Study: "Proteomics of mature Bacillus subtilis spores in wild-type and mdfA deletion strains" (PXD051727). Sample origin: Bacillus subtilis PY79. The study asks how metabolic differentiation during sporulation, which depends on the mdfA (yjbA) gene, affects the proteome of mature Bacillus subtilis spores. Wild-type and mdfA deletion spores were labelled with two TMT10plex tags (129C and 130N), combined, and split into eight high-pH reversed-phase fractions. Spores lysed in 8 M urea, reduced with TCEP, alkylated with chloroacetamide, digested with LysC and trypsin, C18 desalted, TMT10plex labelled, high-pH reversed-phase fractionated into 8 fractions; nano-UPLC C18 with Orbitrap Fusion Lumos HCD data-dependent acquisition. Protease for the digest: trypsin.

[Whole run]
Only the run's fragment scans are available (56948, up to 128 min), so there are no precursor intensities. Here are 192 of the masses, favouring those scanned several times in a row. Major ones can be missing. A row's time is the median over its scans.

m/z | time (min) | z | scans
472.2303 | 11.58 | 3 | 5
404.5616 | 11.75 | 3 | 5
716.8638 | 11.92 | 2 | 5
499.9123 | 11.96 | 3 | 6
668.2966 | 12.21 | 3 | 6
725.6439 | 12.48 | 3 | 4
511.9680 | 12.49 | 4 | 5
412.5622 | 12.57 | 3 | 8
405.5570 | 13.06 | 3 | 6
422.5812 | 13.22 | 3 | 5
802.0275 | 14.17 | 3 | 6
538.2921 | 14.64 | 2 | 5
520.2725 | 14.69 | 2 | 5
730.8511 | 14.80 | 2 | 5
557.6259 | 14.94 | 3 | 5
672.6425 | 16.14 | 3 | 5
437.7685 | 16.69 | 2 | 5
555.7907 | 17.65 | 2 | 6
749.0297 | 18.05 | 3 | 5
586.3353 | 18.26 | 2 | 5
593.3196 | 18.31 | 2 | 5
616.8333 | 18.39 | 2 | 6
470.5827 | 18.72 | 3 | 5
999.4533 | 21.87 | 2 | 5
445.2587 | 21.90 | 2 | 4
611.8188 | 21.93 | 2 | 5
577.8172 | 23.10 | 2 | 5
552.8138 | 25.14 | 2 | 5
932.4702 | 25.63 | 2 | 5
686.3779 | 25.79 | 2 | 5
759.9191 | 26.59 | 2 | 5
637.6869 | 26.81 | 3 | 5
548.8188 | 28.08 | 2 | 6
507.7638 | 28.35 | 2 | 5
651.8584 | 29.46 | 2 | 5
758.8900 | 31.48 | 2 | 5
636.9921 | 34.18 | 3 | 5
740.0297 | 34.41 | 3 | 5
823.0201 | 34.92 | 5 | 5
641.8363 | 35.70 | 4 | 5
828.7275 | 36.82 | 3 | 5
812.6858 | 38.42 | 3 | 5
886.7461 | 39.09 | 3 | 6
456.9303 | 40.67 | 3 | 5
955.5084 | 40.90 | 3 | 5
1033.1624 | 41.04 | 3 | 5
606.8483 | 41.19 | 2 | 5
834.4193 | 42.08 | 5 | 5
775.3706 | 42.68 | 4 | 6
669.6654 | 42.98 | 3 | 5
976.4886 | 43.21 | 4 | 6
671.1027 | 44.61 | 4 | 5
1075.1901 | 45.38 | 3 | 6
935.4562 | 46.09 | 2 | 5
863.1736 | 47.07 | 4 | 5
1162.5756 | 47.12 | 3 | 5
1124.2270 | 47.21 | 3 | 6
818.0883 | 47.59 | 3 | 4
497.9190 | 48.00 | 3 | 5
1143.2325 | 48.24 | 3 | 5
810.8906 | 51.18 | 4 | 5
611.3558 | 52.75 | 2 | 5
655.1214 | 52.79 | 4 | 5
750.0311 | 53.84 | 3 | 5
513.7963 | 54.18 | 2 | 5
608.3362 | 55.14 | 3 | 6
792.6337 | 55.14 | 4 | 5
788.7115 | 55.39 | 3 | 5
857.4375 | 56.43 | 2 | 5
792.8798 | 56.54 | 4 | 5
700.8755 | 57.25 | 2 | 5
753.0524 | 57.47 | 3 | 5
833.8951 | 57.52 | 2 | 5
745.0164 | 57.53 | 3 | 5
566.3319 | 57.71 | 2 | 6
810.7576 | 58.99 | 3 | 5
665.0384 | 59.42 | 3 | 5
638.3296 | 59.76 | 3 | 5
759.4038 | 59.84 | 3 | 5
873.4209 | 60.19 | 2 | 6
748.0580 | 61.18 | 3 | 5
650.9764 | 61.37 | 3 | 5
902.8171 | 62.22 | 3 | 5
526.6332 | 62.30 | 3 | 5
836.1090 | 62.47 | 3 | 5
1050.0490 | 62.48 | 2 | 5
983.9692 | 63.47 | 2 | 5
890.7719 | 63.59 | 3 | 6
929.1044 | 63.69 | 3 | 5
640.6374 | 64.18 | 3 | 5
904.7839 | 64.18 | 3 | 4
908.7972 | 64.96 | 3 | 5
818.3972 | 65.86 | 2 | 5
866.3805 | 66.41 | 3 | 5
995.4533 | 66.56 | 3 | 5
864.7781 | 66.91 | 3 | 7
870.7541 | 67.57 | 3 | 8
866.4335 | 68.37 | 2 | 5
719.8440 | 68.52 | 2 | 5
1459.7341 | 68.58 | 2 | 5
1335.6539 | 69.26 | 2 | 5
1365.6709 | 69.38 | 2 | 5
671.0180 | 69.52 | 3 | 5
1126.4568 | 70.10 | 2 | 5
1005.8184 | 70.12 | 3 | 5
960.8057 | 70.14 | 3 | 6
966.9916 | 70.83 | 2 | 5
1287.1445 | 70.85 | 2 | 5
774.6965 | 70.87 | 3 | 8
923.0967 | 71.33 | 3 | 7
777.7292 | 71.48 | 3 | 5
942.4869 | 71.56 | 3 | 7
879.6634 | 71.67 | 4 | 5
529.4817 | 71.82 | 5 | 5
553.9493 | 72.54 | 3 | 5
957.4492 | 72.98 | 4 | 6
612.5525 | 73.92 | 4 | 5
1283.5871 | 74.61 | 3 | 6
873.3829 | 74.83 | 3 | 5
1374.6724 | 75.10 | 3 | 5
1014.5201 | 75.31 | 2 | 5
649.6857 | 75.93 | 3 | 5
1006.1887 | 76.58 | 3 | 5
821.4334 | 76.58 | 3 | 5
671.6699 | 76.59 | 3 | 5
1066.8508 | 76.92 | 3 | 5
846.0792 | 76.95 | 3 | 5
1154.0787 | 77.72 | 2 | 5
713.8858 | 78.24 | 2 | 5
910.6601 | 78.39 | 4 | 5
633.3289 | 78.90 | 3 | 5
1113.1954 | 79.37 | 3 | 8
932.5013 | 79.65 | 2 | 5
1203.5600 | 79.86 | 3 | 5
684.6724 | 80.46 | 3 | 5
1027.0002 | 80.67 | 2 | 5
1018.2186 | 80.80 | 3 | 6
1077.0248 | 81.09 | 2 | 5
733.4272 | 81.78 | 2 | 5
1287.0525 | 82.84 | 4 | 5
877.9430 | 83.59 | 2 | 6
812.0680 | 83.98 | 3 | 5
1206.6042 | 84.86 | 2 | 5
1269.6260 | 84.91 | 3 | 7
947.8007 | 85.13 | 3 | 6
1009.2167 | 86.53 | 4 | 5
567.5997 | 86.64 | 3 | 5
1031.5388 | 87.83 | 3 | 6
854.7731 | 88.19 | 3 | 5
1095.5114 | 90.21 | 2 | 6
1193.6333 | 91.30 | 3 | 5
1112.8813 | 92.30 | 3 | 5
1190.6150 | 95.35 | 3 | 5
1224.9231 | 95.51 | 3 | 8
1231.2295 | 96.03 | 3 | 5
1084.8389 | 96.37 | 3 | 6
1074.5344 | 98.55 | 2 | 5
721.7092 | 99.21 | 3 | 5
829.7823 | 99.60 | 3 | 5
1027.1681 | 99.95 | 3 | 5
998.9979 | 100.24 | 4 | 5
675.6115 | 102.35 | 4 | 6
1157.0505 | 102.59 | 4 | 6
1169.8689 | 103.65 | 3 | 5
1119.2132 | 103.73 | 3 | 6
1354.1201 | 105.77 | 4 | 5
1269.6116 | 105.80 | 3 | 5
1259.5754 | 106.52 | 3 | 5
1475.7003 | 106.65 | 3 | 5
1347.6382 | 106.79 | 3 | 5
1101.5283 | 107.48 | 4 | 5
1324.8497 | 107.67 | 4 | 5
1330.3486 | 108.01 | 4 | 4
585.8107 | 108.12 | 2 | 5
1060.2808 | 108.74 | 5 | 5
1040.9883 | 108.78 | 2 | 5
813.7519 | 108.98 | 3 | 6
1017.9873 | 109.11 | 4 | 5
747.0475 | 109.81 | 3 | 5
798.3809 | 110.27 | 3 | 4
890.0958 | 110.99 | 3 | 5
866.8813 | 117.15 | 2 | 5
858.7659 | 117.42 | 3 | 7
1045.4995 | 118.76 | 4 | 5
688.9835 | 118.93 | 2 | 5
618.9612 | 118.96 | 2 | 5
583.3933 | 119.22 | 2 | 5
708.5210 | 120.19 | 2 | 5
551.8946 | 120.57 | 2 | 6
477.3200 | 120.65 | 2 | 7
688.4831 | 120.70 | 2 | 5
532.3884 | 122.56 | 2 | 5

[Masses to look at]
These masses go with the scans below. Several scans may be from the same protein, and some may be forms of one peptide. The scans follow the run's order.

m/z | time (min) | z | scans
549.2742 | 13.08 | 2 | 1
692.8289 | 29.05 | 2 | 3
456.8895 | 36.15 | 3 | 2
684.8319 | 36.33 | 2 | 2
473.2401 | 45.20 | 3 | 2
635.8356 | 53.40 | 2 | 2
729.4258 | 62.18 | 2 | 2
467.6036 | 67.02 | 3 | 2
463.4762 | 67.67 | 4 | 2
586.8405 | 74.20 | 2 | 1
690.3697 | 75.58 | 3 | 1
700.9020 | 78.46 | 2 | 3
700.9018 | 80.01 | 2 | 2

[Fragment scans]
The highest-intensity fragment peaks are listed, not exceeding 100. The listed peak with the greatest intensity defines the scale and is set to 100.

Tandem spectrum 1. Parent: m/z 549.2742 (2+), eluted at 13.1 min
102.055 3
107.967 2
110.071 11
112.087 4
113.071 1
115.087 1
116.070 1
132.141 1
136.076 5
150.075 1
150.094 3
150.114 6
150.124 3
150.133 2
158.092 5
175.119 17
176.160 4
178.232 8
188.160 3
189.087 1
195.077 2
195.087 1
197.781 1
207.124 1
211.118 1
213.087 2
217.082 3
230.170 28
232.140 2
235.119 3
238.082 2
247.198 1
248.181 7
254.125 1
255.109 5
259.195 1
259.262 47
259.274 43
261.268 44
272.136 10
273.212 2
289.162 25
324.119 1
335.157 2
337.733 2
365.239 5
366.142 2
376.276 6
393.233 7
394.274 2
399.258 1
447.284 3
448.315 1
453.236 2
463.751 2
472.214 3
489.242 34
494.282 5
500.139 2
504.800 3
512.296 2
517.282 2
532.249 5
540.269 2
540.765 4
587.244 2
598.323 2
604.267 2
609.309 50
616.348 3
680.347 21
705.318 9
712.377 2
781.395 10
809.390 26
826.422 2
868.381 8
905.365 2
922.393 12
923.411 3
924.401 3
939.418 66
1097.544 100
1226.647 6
Top hit: [TMT6plex]-YTDAENR - 99%
Ions assigned: immonium E (102.055), immonium R-17 (112.087), immonium Y (136.076), y_1-17 (158.092), y_1 (175.119), cleaved tag (230.170), y_2-17 (272.136), y_2 (289.162), a_1 (365.239), b_1 (393.233), y_4-17 (472.214), y_4 (489.242), b_2 (494.282), precursor-18^2 (540.269), precursor-17^2 (540.765), y_5-17 (587.244), y_5 (604.267), b_3 (609.309), b_4 (680.347), y_6 (705.318), a_5 (781.395), b_5 (809.390), precursor (1097.544)

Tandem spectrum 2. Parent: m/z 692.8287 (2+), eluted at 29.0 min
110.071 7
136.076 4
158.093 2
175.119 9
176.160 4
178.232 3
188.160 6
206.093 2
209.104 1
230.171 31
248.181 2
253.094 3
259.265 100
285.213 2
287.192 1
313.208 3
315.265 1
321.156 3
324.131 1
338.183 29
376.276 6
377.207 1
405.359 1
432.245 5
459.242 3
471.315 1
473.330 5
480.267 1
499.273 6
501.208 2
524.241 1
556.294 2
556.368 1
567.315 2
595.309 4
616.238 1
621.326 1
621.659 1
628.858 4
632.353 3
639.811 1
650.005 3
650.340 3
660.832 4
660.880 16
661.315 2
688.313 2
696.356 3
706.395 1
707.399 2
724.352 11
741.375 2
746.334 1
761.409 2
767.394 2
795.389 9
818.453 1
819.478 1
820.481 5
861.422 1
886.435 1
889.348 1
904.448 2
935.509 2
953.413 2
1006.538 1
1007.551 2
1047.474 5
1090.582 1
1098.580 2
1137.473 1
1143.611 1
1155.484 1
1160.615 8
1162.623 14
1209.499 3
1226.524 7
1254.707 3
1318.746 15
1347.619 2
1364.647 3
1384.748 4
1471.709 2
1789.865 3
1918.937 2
Top hit: [TMT6plex]-W[Oxidation]YEAHDYR - 90%
Ions assigned: immonium H (110.071), immonium Y (136.076), y_1-17 (158.093), y_1 (175.119), cleaved tag (230.171), y_2-17 (321.156), int(AHD) (324.131), y_2 (338.183), b_1 (432.245), int(YEAH) (501.208), b_6^2 (524.241), a_2 (567.315), b_2 (595.309), a_3 (696.356), b_3 (724.352), a_4 (767.394), b_4 (795.389), y_7 (953.413), b_6 (1047.474)

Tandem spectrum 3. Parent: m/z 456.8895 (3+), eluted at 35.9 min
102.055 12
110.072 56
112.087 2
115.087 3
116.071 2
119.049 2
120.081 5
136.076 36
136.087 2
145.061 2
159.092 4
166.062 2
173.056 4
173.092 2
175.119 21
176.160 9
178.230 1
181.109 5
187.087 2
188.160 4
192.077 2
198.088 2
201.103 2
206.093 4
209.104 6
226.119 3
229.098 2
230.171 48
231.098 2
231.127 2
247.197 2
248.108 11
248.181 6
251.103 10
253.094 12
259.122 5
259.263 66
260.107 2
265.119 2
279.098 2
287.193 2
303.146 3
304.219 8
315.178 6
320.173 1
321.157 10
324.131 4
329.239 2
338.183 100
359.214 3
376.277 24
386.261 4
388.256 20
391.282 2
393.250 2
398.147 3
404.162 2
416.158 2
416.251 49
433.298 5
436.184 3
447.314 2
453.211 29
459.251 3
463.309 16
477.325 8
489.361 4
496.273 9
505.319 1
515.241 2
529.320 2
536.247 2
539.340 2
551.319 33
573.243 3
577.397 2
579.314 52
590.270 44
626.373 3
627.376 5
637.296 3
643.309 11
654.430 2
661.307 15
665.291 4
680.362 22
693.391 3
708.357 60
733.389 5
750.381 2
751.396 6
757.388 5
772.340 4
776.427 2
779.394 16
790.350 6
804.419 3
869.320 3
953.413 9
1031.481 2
Against scan 2, the neutral mass is about 16.00 Da lighter. Shared peaks include scan 2's y_1, y_2 and y_7. Shifted by that mass: scan 2's b_1 to 416.251, b_2 to 579.314, b_3 to 708.357, b_4 to 779.394, b_6 to 1031.481.
Top hit: [TMT6plex]-WYEAHDYR - 99%
Ions assigned: immonium E (102.055), immonium H (110.072), immonium R-17 (112.087), immonium Y (136.076), immonium W (159.092), y_1 (175.119), int(AH-28) (181.109), int(AH) (209.104), cleaved tag (230.171), int(DY-28) (251.103), int(HD) (253.094), int(DY) (279.098), y_2-18 (320.173), y_2-17 (321.157), int(AHD) (324.131), y_2 (338.183), a_1 (388.256), int(HDY) (416.158), b_1 (416.251), y_3-17 (436.184), y_3 (453.211), a_2 (551.319), y_4-17 (573.243), b_2 (579.314), y_4 (590.270), y_5 (661.307), a_3 (680.362), b_3 (708.357), a_4 (751.396), y_6-18 (772.340), b_4 (779.394), y_6 (790.350), y_7 (953.413), b_6 (1031.481)

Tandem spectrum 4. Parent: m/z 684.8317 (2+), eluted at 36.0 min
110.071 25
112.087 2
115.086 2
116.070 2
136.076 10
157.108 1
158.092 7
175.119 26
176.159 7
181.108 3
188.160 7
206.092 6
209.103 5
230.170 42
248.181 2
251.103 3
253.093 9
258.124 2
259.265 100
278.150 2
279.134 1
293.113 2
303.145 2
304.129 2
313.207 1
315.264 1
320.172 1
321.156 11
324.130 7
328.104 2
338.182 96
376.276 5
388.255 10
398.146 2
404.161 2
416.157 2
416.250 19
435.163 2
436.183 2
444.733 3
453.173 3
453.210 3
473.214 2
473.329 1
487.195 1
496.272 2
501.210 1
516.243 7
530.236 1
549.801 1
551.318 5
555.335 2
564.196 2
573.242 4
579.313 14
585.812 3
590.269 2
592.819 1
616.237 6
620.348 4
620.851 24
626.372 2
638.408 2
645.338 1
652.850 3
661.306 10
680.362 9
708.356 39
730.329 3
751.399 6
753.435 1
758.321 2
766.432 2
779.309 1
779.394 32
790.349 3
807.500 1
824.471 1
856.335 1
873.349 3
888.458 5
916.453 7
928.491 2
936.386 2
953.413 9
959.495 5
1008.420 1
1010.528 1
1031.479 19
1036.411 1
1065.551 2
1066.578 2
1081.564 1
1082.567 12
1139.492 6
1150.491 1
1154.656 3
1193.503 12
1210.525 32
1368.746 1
The same neutral mass as scan 3, in a different charge state and at about the same time. Shared peaks include that scan's b_6, y_1, y_2, y_3, y_4, y_5, y_6 and y_7.
Top hit: [TMT6plex]-WYEAHDYR - 99%
Ions assigned: immonium H (110.071), immonium R-17 (112.087), immonium Y (136.076), y_1-18 (157.108), y_1-17 (158.092), y_1 (175.119), int(AH-28) (181.108), int(AH) (209.103), cleaved tag (230.170), int(HD) (253.093), int(YE) (293.113), y_2-18 (320.172), y_2-17 (321.156), int(AHD) (324.130), y_2 (338.182), a_1 (388.255), int(HDY) (416.157), b_1 (416.250), y_3-17 (436.183), int(EAHD) (453.173), y_3 (453.210), int(AHDY) (487.195), int(YEAH) (501.210), b_6^2 (516.243), a_2 (551.318), y_4-17 (573.242), b_2 (579.313), y_4 (590.269), y_5 (661.306), a_3 (680.362), b_3 (708.356), a_4 (751.399), b_4 (779.394), y_6 (790.349), a_5 (888.458), b_5 (916.453), y_7-17 (936.386), y_7 (953.413), b_6 (1031.479)

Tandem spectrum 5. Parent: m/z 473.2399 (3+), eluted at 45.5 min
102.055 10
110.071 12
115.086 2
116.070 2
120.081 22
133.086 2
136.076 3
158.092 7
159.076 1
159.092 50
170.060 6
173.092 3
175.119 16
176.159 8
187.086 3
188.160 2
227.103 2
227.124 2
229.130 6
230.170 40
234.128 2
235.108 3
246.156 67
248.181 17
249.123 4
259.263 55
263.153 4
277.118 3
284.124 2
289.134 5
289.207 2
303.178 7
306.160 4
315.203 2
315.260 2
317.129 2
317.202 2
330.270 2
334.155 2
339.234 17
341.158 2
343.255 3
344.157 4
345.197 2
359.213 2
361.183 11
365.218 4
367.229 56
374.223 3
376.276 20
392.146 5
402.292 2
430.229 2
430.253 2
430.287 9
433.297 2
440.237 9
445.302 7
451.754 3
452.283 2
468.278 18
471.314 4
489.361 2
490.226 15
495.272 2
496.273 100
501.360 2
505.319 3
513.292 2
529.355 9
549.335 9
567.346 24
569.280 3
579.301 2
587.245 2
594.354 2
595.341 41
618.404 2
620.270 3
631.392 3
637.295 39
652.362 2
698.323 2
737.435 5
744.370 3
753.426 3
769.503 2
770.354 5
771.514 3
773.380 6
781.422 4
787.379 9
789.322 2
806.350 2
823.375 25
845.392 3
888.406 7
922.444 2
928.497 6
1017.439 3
Top hit: [TMT6plex]-HEVWFEDAR - 99%
Ions assigned: immonium E (102.055), immonium H (110.071), immonium F (120.081), y_1-17 (158.092), immonium W (159.092), y_1 (175.119), y_2-17 (229.130), cleaved tag (230.170), y_2 (246.156), int(FE-28) (249.123), int(FE) (277.118), int(WF-28) (306.160), int(WF) (334.155), a_1 (339.234), y_3-17 (344.157), y_3 (361.183), b_1 (367.229), int(FED) (392.146), a_2 (468.278), y_4 (490.226), b_2 (496.273), a_3 (567.346), b_3 (595.341), y_5-17 (620.270), y_5 (637.295), a_4 (753.426), b_4 (781.422), y_6-17 (806.350), y_6 (823.375), y_7 (922.444), b_5 (928.497)

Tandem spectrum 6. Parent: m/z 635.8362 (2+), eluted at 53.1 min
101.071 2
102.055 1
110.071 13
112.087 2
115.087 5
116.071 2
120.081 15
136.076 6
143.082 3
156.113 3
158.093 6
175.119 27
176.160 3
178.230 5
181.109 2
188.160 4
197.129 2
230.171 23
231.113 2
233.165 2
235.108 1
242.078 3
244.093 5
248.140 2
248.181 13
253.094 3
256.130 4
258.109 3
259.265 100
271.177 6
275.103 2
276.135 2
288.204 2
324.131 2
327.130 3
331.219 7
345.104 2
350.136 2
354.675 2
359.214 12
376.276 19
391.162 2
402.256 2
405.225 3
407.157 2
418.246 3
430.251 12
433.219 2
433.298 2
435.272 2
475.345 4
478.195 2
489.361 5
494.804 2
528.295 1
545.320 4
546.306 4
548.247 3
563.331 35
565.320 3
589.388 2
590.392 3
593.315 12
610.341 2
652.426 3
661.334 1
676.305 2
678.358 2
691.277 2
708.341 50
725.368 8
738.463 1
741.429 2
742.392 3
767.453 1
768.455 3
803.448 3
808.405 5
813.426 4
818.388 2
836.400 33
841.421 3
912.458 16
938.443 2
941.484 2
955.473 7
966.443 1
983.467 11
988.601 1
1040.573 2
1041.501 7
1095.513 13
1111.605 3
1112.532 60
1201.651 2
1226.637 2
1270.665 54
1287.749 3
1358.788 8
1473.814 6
Top hit: [TMT6plex]-EAYN[Deamidated]QFLR - 99%
Ions assigned: immonium Q (101.071), immonium E (102.055), immonium R-17 (112.087), immonium F (120.081), immonium Y (136.076), y_1-17 (158.093), y_1 (175.119), cleaved tag (230.171), y_2-17 (271.177), y_2 (288.204), a_1 (331.219), int(AYN[Deamidated]) (350.136), b_1 (359.214), int(N[Deamidated]QF) (391.162), a_2 (402.256), int(YN[Deamidated]Q) (407.157), y_3-17 (418.246), b_2 (430.251), y_3 (435.272), int(AYN[Deamidated]Q) (478.195), y_4-18 (545.320), y_4-17 (546.306), y_4 (563.331), a_3 (565.320), b_3 (593.315), y_5-17 (661.334), y_5 (678.358), b_4 (708.341), a_5 (808.405), b_5-18 (818.388), b_5 (836.400), y_6 (841.421), y_7 (912.458), a_6 (955.473), b_6-17 (966.443), b_6 (983.467), precursor (1270.665)

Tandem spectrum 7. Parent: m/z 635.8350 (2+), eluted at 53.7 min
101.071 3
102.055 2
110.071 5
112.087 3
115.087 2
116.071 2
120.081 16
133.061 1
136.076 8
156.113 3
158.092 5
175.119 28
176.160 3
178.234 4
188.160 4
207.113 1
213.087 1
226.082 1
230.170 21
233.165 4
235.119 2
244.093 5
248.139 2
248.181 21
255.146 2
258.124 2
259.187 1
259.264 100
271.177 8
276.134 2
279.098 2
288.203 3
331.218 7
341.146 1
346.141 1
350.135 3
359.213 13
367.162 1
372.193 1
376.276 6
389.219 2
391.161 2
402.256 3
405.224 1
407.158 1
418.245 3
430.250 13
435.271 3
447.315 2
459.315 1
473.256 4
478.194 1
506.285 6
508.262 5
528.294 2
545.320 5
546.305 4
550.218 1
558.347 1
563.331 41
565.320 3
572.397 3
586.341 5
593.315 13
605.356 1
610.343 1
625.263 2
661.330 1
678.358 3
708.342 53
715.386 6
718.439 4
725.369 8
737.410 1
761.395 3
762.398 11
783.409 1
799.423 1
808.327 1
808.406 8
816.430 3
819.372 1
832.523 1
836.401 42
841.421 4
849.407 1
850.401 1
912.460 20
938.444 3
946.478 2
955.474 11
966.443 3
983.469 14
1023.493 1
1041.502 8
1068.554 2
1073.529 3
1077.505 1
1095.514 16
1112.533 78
The same precursor as scan 6. Shared peaks include scan 6's b_6, y_1, y_2, y_3, y_4, y_5, y_6 and y_7.
Top hit: [TMT6plex]-EAYN[Deamidated]QFLR - 99%
Ions assigned: immonium Q (101.071), immonium E (102.055), immonium R-17 (112.087), immonium F (120.081), immonium Y (136.076), y_1-17 (158.092), y_1 (175.119), cleaved tag (230.170), int(N[Deamidated]Q) (244.093), int(QF-28) (248.139), y_2-17 (271.177), int(QF) (276.134), int(YN[Deamidated]) (279.098), y_2 (288.203), a_1 (331.218), int(AYN[Deamidated]) (350.135), b_1 (359.213), int(QFL) (389.219), int(N[Deamidated]QF) (391.161), a_2 (402.256), int(YN[Deamidated]Q) (407.158), y_3-17 (418.245), b_2 (430.250), y_3 (435.271), int(AYN[Deamidated]Q) (478.194), y_4-18 (545.320), y_4-17 (546.305), y_4 (563.331), a_3 (565.320), b_3 (593.315), y_5-17 (661.330), y_5 (678.358), b_4 (708.342), a_5 (808.406), b_5-17 (819.372), b_5 (836.401), y_6 (841.421), y_7 (912.460), a_6 (955.474), b_6-17 (966.443), b_6 (983.469)

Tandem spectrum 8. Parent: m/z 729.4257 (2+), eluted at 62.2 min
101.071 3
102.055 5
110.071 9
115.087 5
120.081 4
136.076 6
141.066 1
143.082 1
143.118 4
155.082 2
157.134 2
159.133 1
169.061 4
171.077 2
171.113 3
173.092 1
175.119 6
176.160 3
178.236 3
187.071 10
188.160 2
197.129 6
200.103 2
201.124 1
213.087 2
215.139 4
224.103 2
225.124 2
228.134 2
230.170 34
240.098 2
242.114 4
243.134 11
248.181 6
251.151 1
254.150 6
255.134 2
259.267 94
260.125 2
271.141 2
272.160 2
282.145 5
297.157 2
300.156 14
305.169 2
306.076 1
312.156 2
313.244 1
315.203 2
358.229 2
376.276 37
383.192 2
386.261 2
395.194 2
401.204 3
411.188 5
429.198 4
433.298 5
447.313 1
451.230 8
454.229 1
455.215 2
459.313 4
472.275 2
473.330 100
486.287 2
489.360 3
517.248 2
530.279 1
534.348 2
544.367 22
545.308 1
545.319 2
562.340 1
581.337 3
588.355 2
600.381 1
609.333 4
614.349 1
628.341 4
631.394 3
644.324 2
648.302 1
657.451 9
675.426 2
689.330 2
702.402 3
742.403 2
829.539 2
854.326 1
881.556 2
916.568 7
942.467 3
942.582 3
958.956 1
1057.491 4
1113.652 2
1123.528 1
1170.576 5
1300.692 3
Top hit: EGLEISTALAPK[TMT6plex] - 99%
Ions assigned: a_1 (102.055), b_2-18 (169.061), b_2 (187.071), cleaved tag (230.170), int(STA-18) (242.114), int(STA) (260.125), a_3 (272.160), b_3-18 (282.145), b_3 (300.156), y_1 (376.276), a_4 (401.204), b_4-18 (411.188), b_4 (429.198), y_2 (473.330), y_3 (544.367), y_4 (657.451), y_6 (829.539), y_7 (916.568)

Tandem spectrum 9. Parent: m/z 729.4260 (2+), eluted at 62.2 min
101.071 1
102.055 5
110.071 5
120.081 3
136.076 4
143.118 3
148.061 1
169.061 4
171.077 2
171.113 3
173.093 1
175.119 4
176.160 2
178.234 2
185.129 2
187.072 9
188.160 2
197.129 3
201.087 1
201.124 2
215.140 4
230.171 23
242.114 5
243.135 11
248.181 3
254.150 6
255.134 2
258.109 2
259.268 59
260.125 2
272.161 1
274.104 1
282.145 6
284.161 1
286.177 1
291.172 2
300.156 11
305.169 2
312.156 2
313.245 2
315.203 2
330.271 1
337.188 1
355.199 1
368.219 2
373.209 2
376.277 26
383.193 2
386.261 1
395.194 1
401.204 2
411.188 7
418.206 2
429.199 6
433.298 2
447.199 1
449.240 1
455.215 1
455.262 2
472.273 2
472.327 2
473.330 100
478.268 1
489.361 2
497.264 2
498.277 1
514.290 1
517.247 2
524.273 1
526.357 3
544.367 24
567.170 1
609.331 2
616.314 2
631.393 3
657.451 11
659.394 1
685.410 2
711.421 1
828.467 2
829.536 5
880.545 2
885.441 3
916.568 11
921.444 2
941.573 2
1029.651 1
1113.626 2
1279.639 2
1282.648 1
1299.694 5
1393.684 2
The same precursor as scan 8 and at about the same time. Shared peaks include scan 8's b_3, b_4, y_1, y_2, y_3, y_4, y_6 and y_7.
Top hit: EGLEISTALAPK[TMT6plex] - 99%
Ions assigned: a_1 (102.055), int(GL-28) (143.118), b_2-18 (169.061), int(GL) (171.113), int(TA) (173.093), int(AL) (185.129), b_2 (187.072), int(IS) (201.124), int(LE-28) (215.140), cleaved tag (230.171), int(STA-18) (242.114), int(LE) (243.135), int(STA) (260.125), a_3 (272.161), b_3-18 (282.145), int(TAL) (286.177), b_3 (300.156), int(ISTA) (373.209), y_1 (376.277), a_4 (401.204), b_4-18 (411.188), b_4 (429.199), y_2 (473.330), b_5-18 (524.273), y_3-18 (526.357), y_3 (544.367), y_4 (657.451), y_6 (829.536), y_7 (916.568), y_8 (1029.651)

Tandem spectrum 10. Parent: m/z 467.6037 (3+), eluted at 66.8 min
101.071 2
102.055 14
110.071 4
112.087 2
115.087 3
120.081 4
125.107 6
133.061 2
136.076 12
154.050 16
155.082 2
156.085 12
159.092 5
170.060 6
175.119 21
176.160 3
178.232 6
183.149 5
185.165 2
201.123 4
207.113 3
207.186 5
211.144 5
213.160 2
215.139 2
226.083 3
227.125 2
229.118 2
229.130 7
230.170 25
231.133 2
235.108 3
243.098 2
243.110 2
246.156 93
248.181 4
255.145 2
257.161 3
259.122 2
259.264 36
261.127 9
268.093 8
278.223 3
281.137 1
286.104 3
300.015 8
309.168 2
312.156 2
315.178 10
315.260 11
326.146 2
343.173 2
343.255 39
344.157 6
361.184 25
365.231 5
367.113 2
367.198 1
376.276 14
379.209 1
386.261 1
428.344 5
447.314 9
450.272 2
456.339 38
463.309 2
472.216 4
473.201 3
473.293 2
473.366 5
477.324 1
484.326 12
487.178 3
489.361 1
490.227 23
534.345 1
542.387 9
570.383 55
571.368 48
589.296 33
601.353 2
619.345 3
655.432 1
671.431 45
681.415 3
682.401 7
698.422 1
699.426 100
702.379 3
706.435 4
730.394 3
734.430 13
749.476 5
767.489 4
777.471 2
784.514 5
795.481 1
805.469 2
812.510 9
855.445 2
Top hit: [TMT6plex]-LLNEIVEN[Deamidated]AR - 99%
Ions assigned: immonium E (102.055), immonium R-17 (112.087), y_1 (175.119), int(IV-28) (185.165), int(VE-28) (201.123), int(IV) (213.160), int(VE) (229.118), y_2-17 (229.130), cleaved tag (230.170), y_2 (246.156), a_1 (315.260), y_3-18 (343.173), b_1 (343.255), y_3-17 (344.157), y_3 (361.184), a_2 (428.344), b_2 (456.339), y_4-18 (472.216), y_4-17 (473.201), y_4 (490.227), a_3 (542.387), b_3 (570.383), y_5 (589.296), a_4 (671.431), b_4-18 (681.415), b_4-17 (682.401), b_4 (699.426), y_6 (702.379), a_5 (784.514), b_5-17 (795.481), b_5 (812.510)

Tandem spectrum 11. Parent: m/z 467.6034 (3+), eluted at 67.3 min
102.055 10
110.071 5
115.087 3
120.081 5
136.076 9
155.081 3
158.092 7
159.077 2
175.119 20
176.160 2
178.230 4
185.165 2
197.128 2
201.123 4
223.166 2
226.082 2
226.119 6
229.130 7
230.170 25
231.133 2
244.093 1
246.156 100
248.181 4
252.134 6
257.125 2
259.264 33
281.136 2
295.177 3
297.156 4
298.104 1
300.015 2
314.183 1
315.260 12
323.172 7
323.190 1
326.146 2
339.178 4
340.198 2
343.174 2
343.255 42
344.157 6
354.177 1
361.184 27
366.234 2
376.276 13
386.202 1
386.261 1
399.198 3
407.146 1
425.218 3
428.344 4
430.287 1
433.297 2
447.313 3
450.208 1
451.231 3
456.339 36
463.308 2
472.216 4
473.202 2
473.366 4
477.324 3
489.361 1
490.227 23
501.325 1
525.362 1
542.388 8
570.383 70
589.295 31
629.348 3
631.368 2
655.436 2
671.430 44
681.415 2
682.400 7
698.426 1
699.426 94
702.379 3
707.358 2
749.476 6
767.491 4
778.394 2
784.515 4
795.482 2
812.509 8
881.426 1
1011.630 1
Same precursor as scan 10. The peaks in common include scan 10's b_4, b_5, y_1, y_2, y_3, y_4, y_5 and y_6.
Top hit: [TMT6plex]-LLNEIVEN[Deamidated]AR - 99%
Ions assigned: immonium E (102.055), y_1-17 (158.092), y_1 (175.119), int(NE-18) (226.082), y_2-17 (229.130), cleaved tag (230.170), int(NE) (244.093), y_2 (246.156), a_1 (315.260), y_3-18 (343.174), b_1 (343.255), y_3-17 (344.157), y_3 (361.184), a_2 (428.344), b_2 (456.339), y_4-18 (472.216), y_4-17 (473.202), y_4 (490.227), a_3 (542.388), b_3 (570.383), y_5 (589.295), a_4 (671.430), b_4-18 (681.415), b_4-17 (682.400), b_4 (699.426), y_6 (702.379), a_5 (784.515), b_5-17 (795.482), b_5 (812.509)

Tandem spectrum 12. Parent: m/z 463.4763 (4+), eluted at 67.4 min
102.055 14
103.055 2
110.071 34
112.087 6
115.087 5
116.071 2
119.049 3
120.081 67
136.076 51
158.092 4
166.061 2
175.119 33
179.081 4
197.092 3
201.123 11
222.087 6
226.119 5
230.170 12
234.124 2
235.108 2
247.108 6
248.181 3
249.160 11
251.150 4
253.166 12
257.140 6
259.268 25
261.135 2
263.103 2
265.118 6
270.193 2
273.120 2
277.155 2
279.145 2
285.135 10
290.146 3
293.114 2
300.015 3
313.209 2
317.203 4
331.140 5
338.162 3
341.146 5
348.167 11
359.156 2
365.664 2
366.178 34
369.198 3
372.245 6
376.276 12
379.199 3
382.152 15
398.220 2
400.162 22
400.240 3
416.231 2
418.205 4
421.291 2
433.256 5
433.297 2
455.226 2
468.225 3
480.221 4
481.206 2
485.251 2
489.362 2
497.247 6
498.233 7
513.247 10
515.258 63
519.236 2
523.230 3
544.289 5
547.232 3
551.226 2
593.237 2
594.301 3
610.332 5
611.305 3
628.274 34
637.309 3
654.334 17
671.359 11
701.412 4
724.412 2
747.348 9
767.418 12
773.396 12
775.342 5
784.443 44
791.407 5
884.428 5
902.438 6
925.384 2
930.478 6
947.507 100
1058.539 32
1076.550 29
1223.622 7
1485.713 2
Top hit: DIHFDFEYLRPQDR - 99%
Ions assigned: immonium E (102.055), immonium H (110.071), immonium R-17 (112.087), immonium F (120.081), immonium Y (136.076), y_1-17 (158.092), y_1 (175.119), a_2 (201.123), int(PQ) (226.119), int(FD-28) (235.108), int(YL-28) (249.160), int(IH) (251.150), int(HF-28) (257.140), int(FD) (263.103), int(EY-28) (265.118), int(LR) (270.193), y_2-17 (273.120), int(YL) (277.155), int(HF) (285.135), y_2 (290.146), int(EY) (293.114), int(PQD) (341.146), b_3-18 (348.167), b_3 (366.178), int(IHF) (398.220), int(HFD) (400.162), y_3 (418.205), int(YLR) (433.256), a_4 (485.251), y_4-18 (497.247), y_4-17 (498.233), b_4 (513.247), y_4 (515.258), int(HFDF) (547.232), b_5 (628.274), y_5-17 (654.334), y_5 (671.359), a_6 (747.348), y_6-17 (767.418), b_6 (775.342), y_6 (784.443), y_7-17 (930.478), y_7 (947.507), y_8-18 (1058.539), y_8 (1076.550), y_9 (1223.622), y_11 (1485.713)

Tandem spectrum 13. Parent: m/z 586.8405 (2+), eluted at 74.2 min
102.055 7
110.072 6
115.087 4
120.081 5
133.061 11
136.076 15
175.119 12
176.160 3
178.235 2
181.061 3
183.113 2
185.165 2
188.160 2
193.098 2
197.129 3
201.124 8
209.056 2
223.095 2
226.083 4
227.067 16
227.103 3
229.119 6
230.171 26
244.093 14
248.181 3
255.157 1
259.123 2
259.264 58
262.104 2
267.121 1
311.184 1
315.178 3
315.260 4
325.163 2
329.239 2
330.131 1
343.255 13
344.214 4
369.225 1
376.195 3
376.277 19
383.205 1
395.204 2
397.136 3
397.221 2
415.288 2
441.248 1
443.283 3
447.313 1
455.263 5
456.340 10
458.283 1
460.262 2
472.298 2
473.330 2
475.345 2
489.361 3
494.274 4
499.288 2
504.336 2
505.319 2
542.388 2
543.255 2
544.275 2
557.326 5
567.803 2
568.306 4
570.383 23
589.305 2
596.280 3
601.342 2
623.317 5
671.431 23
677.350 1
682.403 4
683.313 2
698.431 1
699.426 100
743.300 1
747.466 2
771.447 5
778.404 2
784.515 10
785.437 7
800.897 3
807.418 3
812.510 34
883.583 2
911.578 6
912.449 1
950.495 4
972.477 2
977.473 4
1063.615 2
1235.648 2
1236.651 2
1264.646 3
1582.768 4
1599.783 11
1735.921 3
Relative to scan 11, the neutral mass is about 228.12 Da lighter. The peaks in common include scan 11's b_1, b_2, b_3, b_4 and b_5. Shifted by that mass: scan 11's y_3 to 133.061 (y_1 here), y_4 to 262.104 (y_2 here).
Top hit: [TMT6plex]-LLNEIVEN - 99%
Ions assigned: immonium E (102.055), y_1 (133.061), cleaved tag (230.171), y_2-18 (244.093), y_2 (262.104), a_1 (315.260), b_1 (343.255), b_2 (456.340), a_3 (542.388), b_3 (570.383), a_4 (671.431), b_4-17 (682.403), b_4 (699.426), a_5 (784.515), b_5 (812.510), a_6 (883.583), b_6 (911.578)

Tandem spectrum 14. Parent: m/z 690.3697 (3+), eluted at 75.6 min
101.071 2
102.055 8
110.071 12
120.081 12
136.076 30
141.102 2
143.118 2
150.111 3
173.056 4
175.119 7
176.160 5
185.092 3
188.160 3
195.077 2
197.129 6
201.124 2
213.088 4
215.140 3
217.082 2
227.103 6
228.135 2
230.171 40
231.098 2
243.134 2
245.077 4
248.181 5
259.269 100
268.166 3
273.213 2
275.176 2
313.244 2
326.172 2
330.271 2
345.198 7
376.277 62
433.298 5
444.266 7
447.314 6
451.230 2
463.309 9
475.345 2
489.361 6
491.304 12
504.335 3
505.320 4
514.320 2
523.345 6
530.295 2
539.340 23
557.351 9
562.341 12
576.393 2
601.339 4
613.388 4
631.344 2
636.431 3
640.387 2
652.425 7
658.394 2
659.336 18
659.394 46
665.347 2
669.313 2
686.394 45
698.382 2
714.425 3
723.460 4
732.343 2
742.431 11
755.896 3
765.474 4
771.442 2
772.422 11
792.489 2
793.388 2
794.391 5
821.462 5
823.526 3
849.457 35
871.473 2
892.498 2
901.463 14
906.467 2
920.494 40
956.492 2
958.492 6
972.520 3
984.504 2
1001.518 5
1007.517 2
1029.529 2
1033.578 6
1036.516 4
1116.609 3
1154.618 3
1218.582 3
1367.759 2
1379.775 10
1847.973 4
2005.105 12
Top hit: [TMT6plex]-DVIEYALTEM[Oxidation]PAN[Deamidated]K[TMT6plex] - 99%
Ions assigned: immonium E (102.055), immonium Y (136.076), int(LT-18) (197.129), int(TE-18) (213.088), int(LT) (215.140), cleaved tag (230.171), int(TE) (231.098), int(IE) (243.134), b_1 (345.198), y_1 (376.277), b_2 (444.266), y_2 (491.304), b_3-18 (539.340), b_3 (557.351), y_3 (562.341), y_4 (659.394), b_4 (686.394), y_5-64 (742.431), a_5 (821.462), b_5 (849.457), y_6-64 (871.473), a_6 (892.498), b_6 (920.494), y_7-64 (972.520), b_7 (1033.578), y_7 (1036.516), b_8-18 (1116.609)

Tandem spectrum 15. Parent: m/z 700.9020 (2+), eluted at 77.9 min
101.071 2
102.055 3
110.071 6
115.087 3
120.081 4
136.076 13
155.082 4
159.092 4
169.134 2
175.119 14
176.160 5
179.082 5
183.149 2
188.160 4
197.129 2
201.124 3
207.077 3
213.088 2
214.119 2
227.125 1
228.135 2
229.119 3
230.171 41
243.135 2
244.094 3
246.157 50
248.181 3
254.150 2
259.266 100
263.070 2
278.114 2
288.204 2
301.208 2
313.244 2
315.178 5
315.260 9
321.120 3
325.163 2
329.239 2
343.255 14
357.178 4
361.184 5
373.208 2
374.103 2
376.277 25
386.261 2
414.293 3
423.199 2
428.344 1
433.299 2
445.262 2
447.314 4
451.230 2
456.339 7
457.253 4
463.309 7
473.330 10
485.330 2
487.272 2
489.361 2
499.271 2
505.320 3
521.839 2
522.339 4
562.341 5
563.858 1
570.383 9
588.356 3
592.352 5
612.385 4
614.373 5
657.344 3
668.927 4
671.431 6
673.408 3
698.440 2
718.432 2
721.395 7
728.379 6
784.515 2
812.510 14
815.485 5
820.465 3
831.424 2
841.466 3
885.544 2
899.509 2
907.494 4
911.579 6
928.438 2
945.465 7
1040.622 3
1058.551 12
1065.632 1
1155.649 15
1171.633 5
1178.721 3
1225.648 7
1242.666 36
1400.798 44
The same neutral mass as scan 10, at another charge, but 11 min later. The peaks in common include that scan's b_1, b_2, b_3, b_5, y_1, y_2 and y_3.
Top hit: [TMT6plex]-LLNEIVEN[Deamidated]AR - 99%
Ions assigned: immonium E (102.055), y_1 (175.119), cleaved tag (230.171), y_2 (246.157), a_1 (315.260), b_1 (343.255), int(LNE) (357.178), y_3 (361.184), a_2 (428.344), b_2 (456.339), b_3 (570.383), a_5 (784.515), b_5 (812.510), y_7 (831.424), b_6 (911.579), y_8-17 (928.438), y_8 (945.465), b_7 (1040.622), y_9 (1058.551), b_8 (1155.649), precursor (1400.798)

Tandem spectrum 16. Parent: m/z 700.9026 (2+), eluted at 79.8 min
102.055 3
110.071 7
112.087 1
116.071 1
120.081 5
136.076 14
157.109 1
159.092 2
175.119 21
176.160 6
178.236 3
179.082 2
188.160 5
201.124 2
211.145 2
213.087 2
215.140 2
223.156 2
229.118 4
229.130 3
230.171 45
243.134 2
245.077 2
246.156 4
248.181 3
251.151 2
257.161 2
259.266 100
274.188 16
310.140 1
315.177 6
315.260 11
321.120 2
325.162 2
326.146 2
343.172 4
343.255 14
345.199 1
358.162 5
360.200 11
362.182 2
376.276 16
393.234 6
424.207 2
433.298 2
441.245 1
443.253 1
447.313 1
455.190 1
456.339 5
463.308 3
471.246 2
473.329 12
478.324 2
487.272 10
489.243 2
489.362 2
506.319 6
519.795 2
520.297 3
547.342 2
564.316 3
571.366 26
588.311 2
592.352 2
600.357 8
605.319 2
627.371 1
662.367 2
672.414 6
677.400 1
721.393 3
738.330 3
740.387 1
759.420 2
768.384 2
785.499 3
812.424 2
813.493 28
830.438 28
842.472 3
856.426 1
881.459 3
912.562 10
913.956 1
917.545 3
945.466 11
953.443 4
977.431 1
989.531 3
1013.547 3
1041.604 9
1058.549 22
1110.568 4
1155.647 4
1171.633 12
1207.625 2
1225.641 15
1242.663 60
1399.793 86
Same precursor as scan 15, but 2 min later. A modification may sit on another residue here, which would move the fragments between the two sites. Shared peaks include that scan's b_1, b_2, b_8, y_1, y_2, y_8 and y_9.
Top hit: [TMT6plex]-LLN[Deamidated]EIVENAR - 99%
Ions assigned: immonium E (102.055), immonium R-17 (112.087), y_1-18 (157.109), y_1 (175.119), y_2-17 (229.130), cleaved tag (230.171), y_2 (246.156), a_1 (315.260), y_3-17 (343.172), b_1 (343.255), int(LN[Deamidated]E) (358.162), y_3 (360.200), b_2 (456.339), int(LN[Deamidated]EI) (471.246), y_4 (489.243), b_3 (571.366), y_5 (588.311), a_5 (785.499), y_7-18 (812.424), b_5 (813.493), y_7 (830.438), b_6 (912.562), y_8 (945.466), b_7 (1041.604), y_9 (1058.549), b_8 (1155.647)

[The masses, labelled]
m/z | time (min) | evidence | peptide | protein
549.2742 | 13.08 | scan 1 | [TMT6plex]-YTDAENR | sleL
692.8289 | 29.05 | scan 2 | [TMT6plex]-W[Oxidation]YEAHDYR | sleL
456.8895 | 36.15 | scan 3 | [TMT6plex]-WYEAHDYR | sleL
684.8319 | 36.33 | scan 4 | [TMT6plex]-WYEAHDYR | sleL
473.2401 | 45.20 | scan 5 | [TMT6plex]-HEVWFEDAR | sleL
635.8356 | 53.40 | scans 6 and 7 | [TMT6plex]-EAYN[Deamidated]QFLR | sleL
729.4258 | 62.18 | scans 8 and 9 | EGLEISTALAPK[TMT6plex] | sleL
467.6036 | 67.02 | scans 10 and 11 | [TMT6plex]-LLNEIVEN[Deamidated]AR | sleL
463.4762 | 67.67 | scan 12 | DIHFDFEYLRPQDR | sleL
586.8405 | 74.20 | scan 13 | [TMT6plex]-LLNEIVEN | sleL
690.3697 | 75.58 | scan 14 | [TMT6plex]-DVIEYALTEM[Oxidation]PAN[Deamidated]K[TMT6plex] | sleL
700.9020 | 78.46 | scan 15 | [TMT6plex]-LLNEIVEN[Deamidated]AR | sleL
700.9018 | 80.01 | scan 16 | [TMT6plex]-LLN[Deamidated]EIVENAR | sleL

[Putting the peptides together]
- Scans 1, 2, 3, 4, 5, 6, 7, 8, 9, 10, 11, 12, 13, 14, 15 and 16: 9 peptides of Cortical fragment-lytic enzyme (sleL, P37531). These scans cover residues 196-205, 211-232, 241-252, 261-268, 302-315, 370-376 and 378-386 of its 431 residues.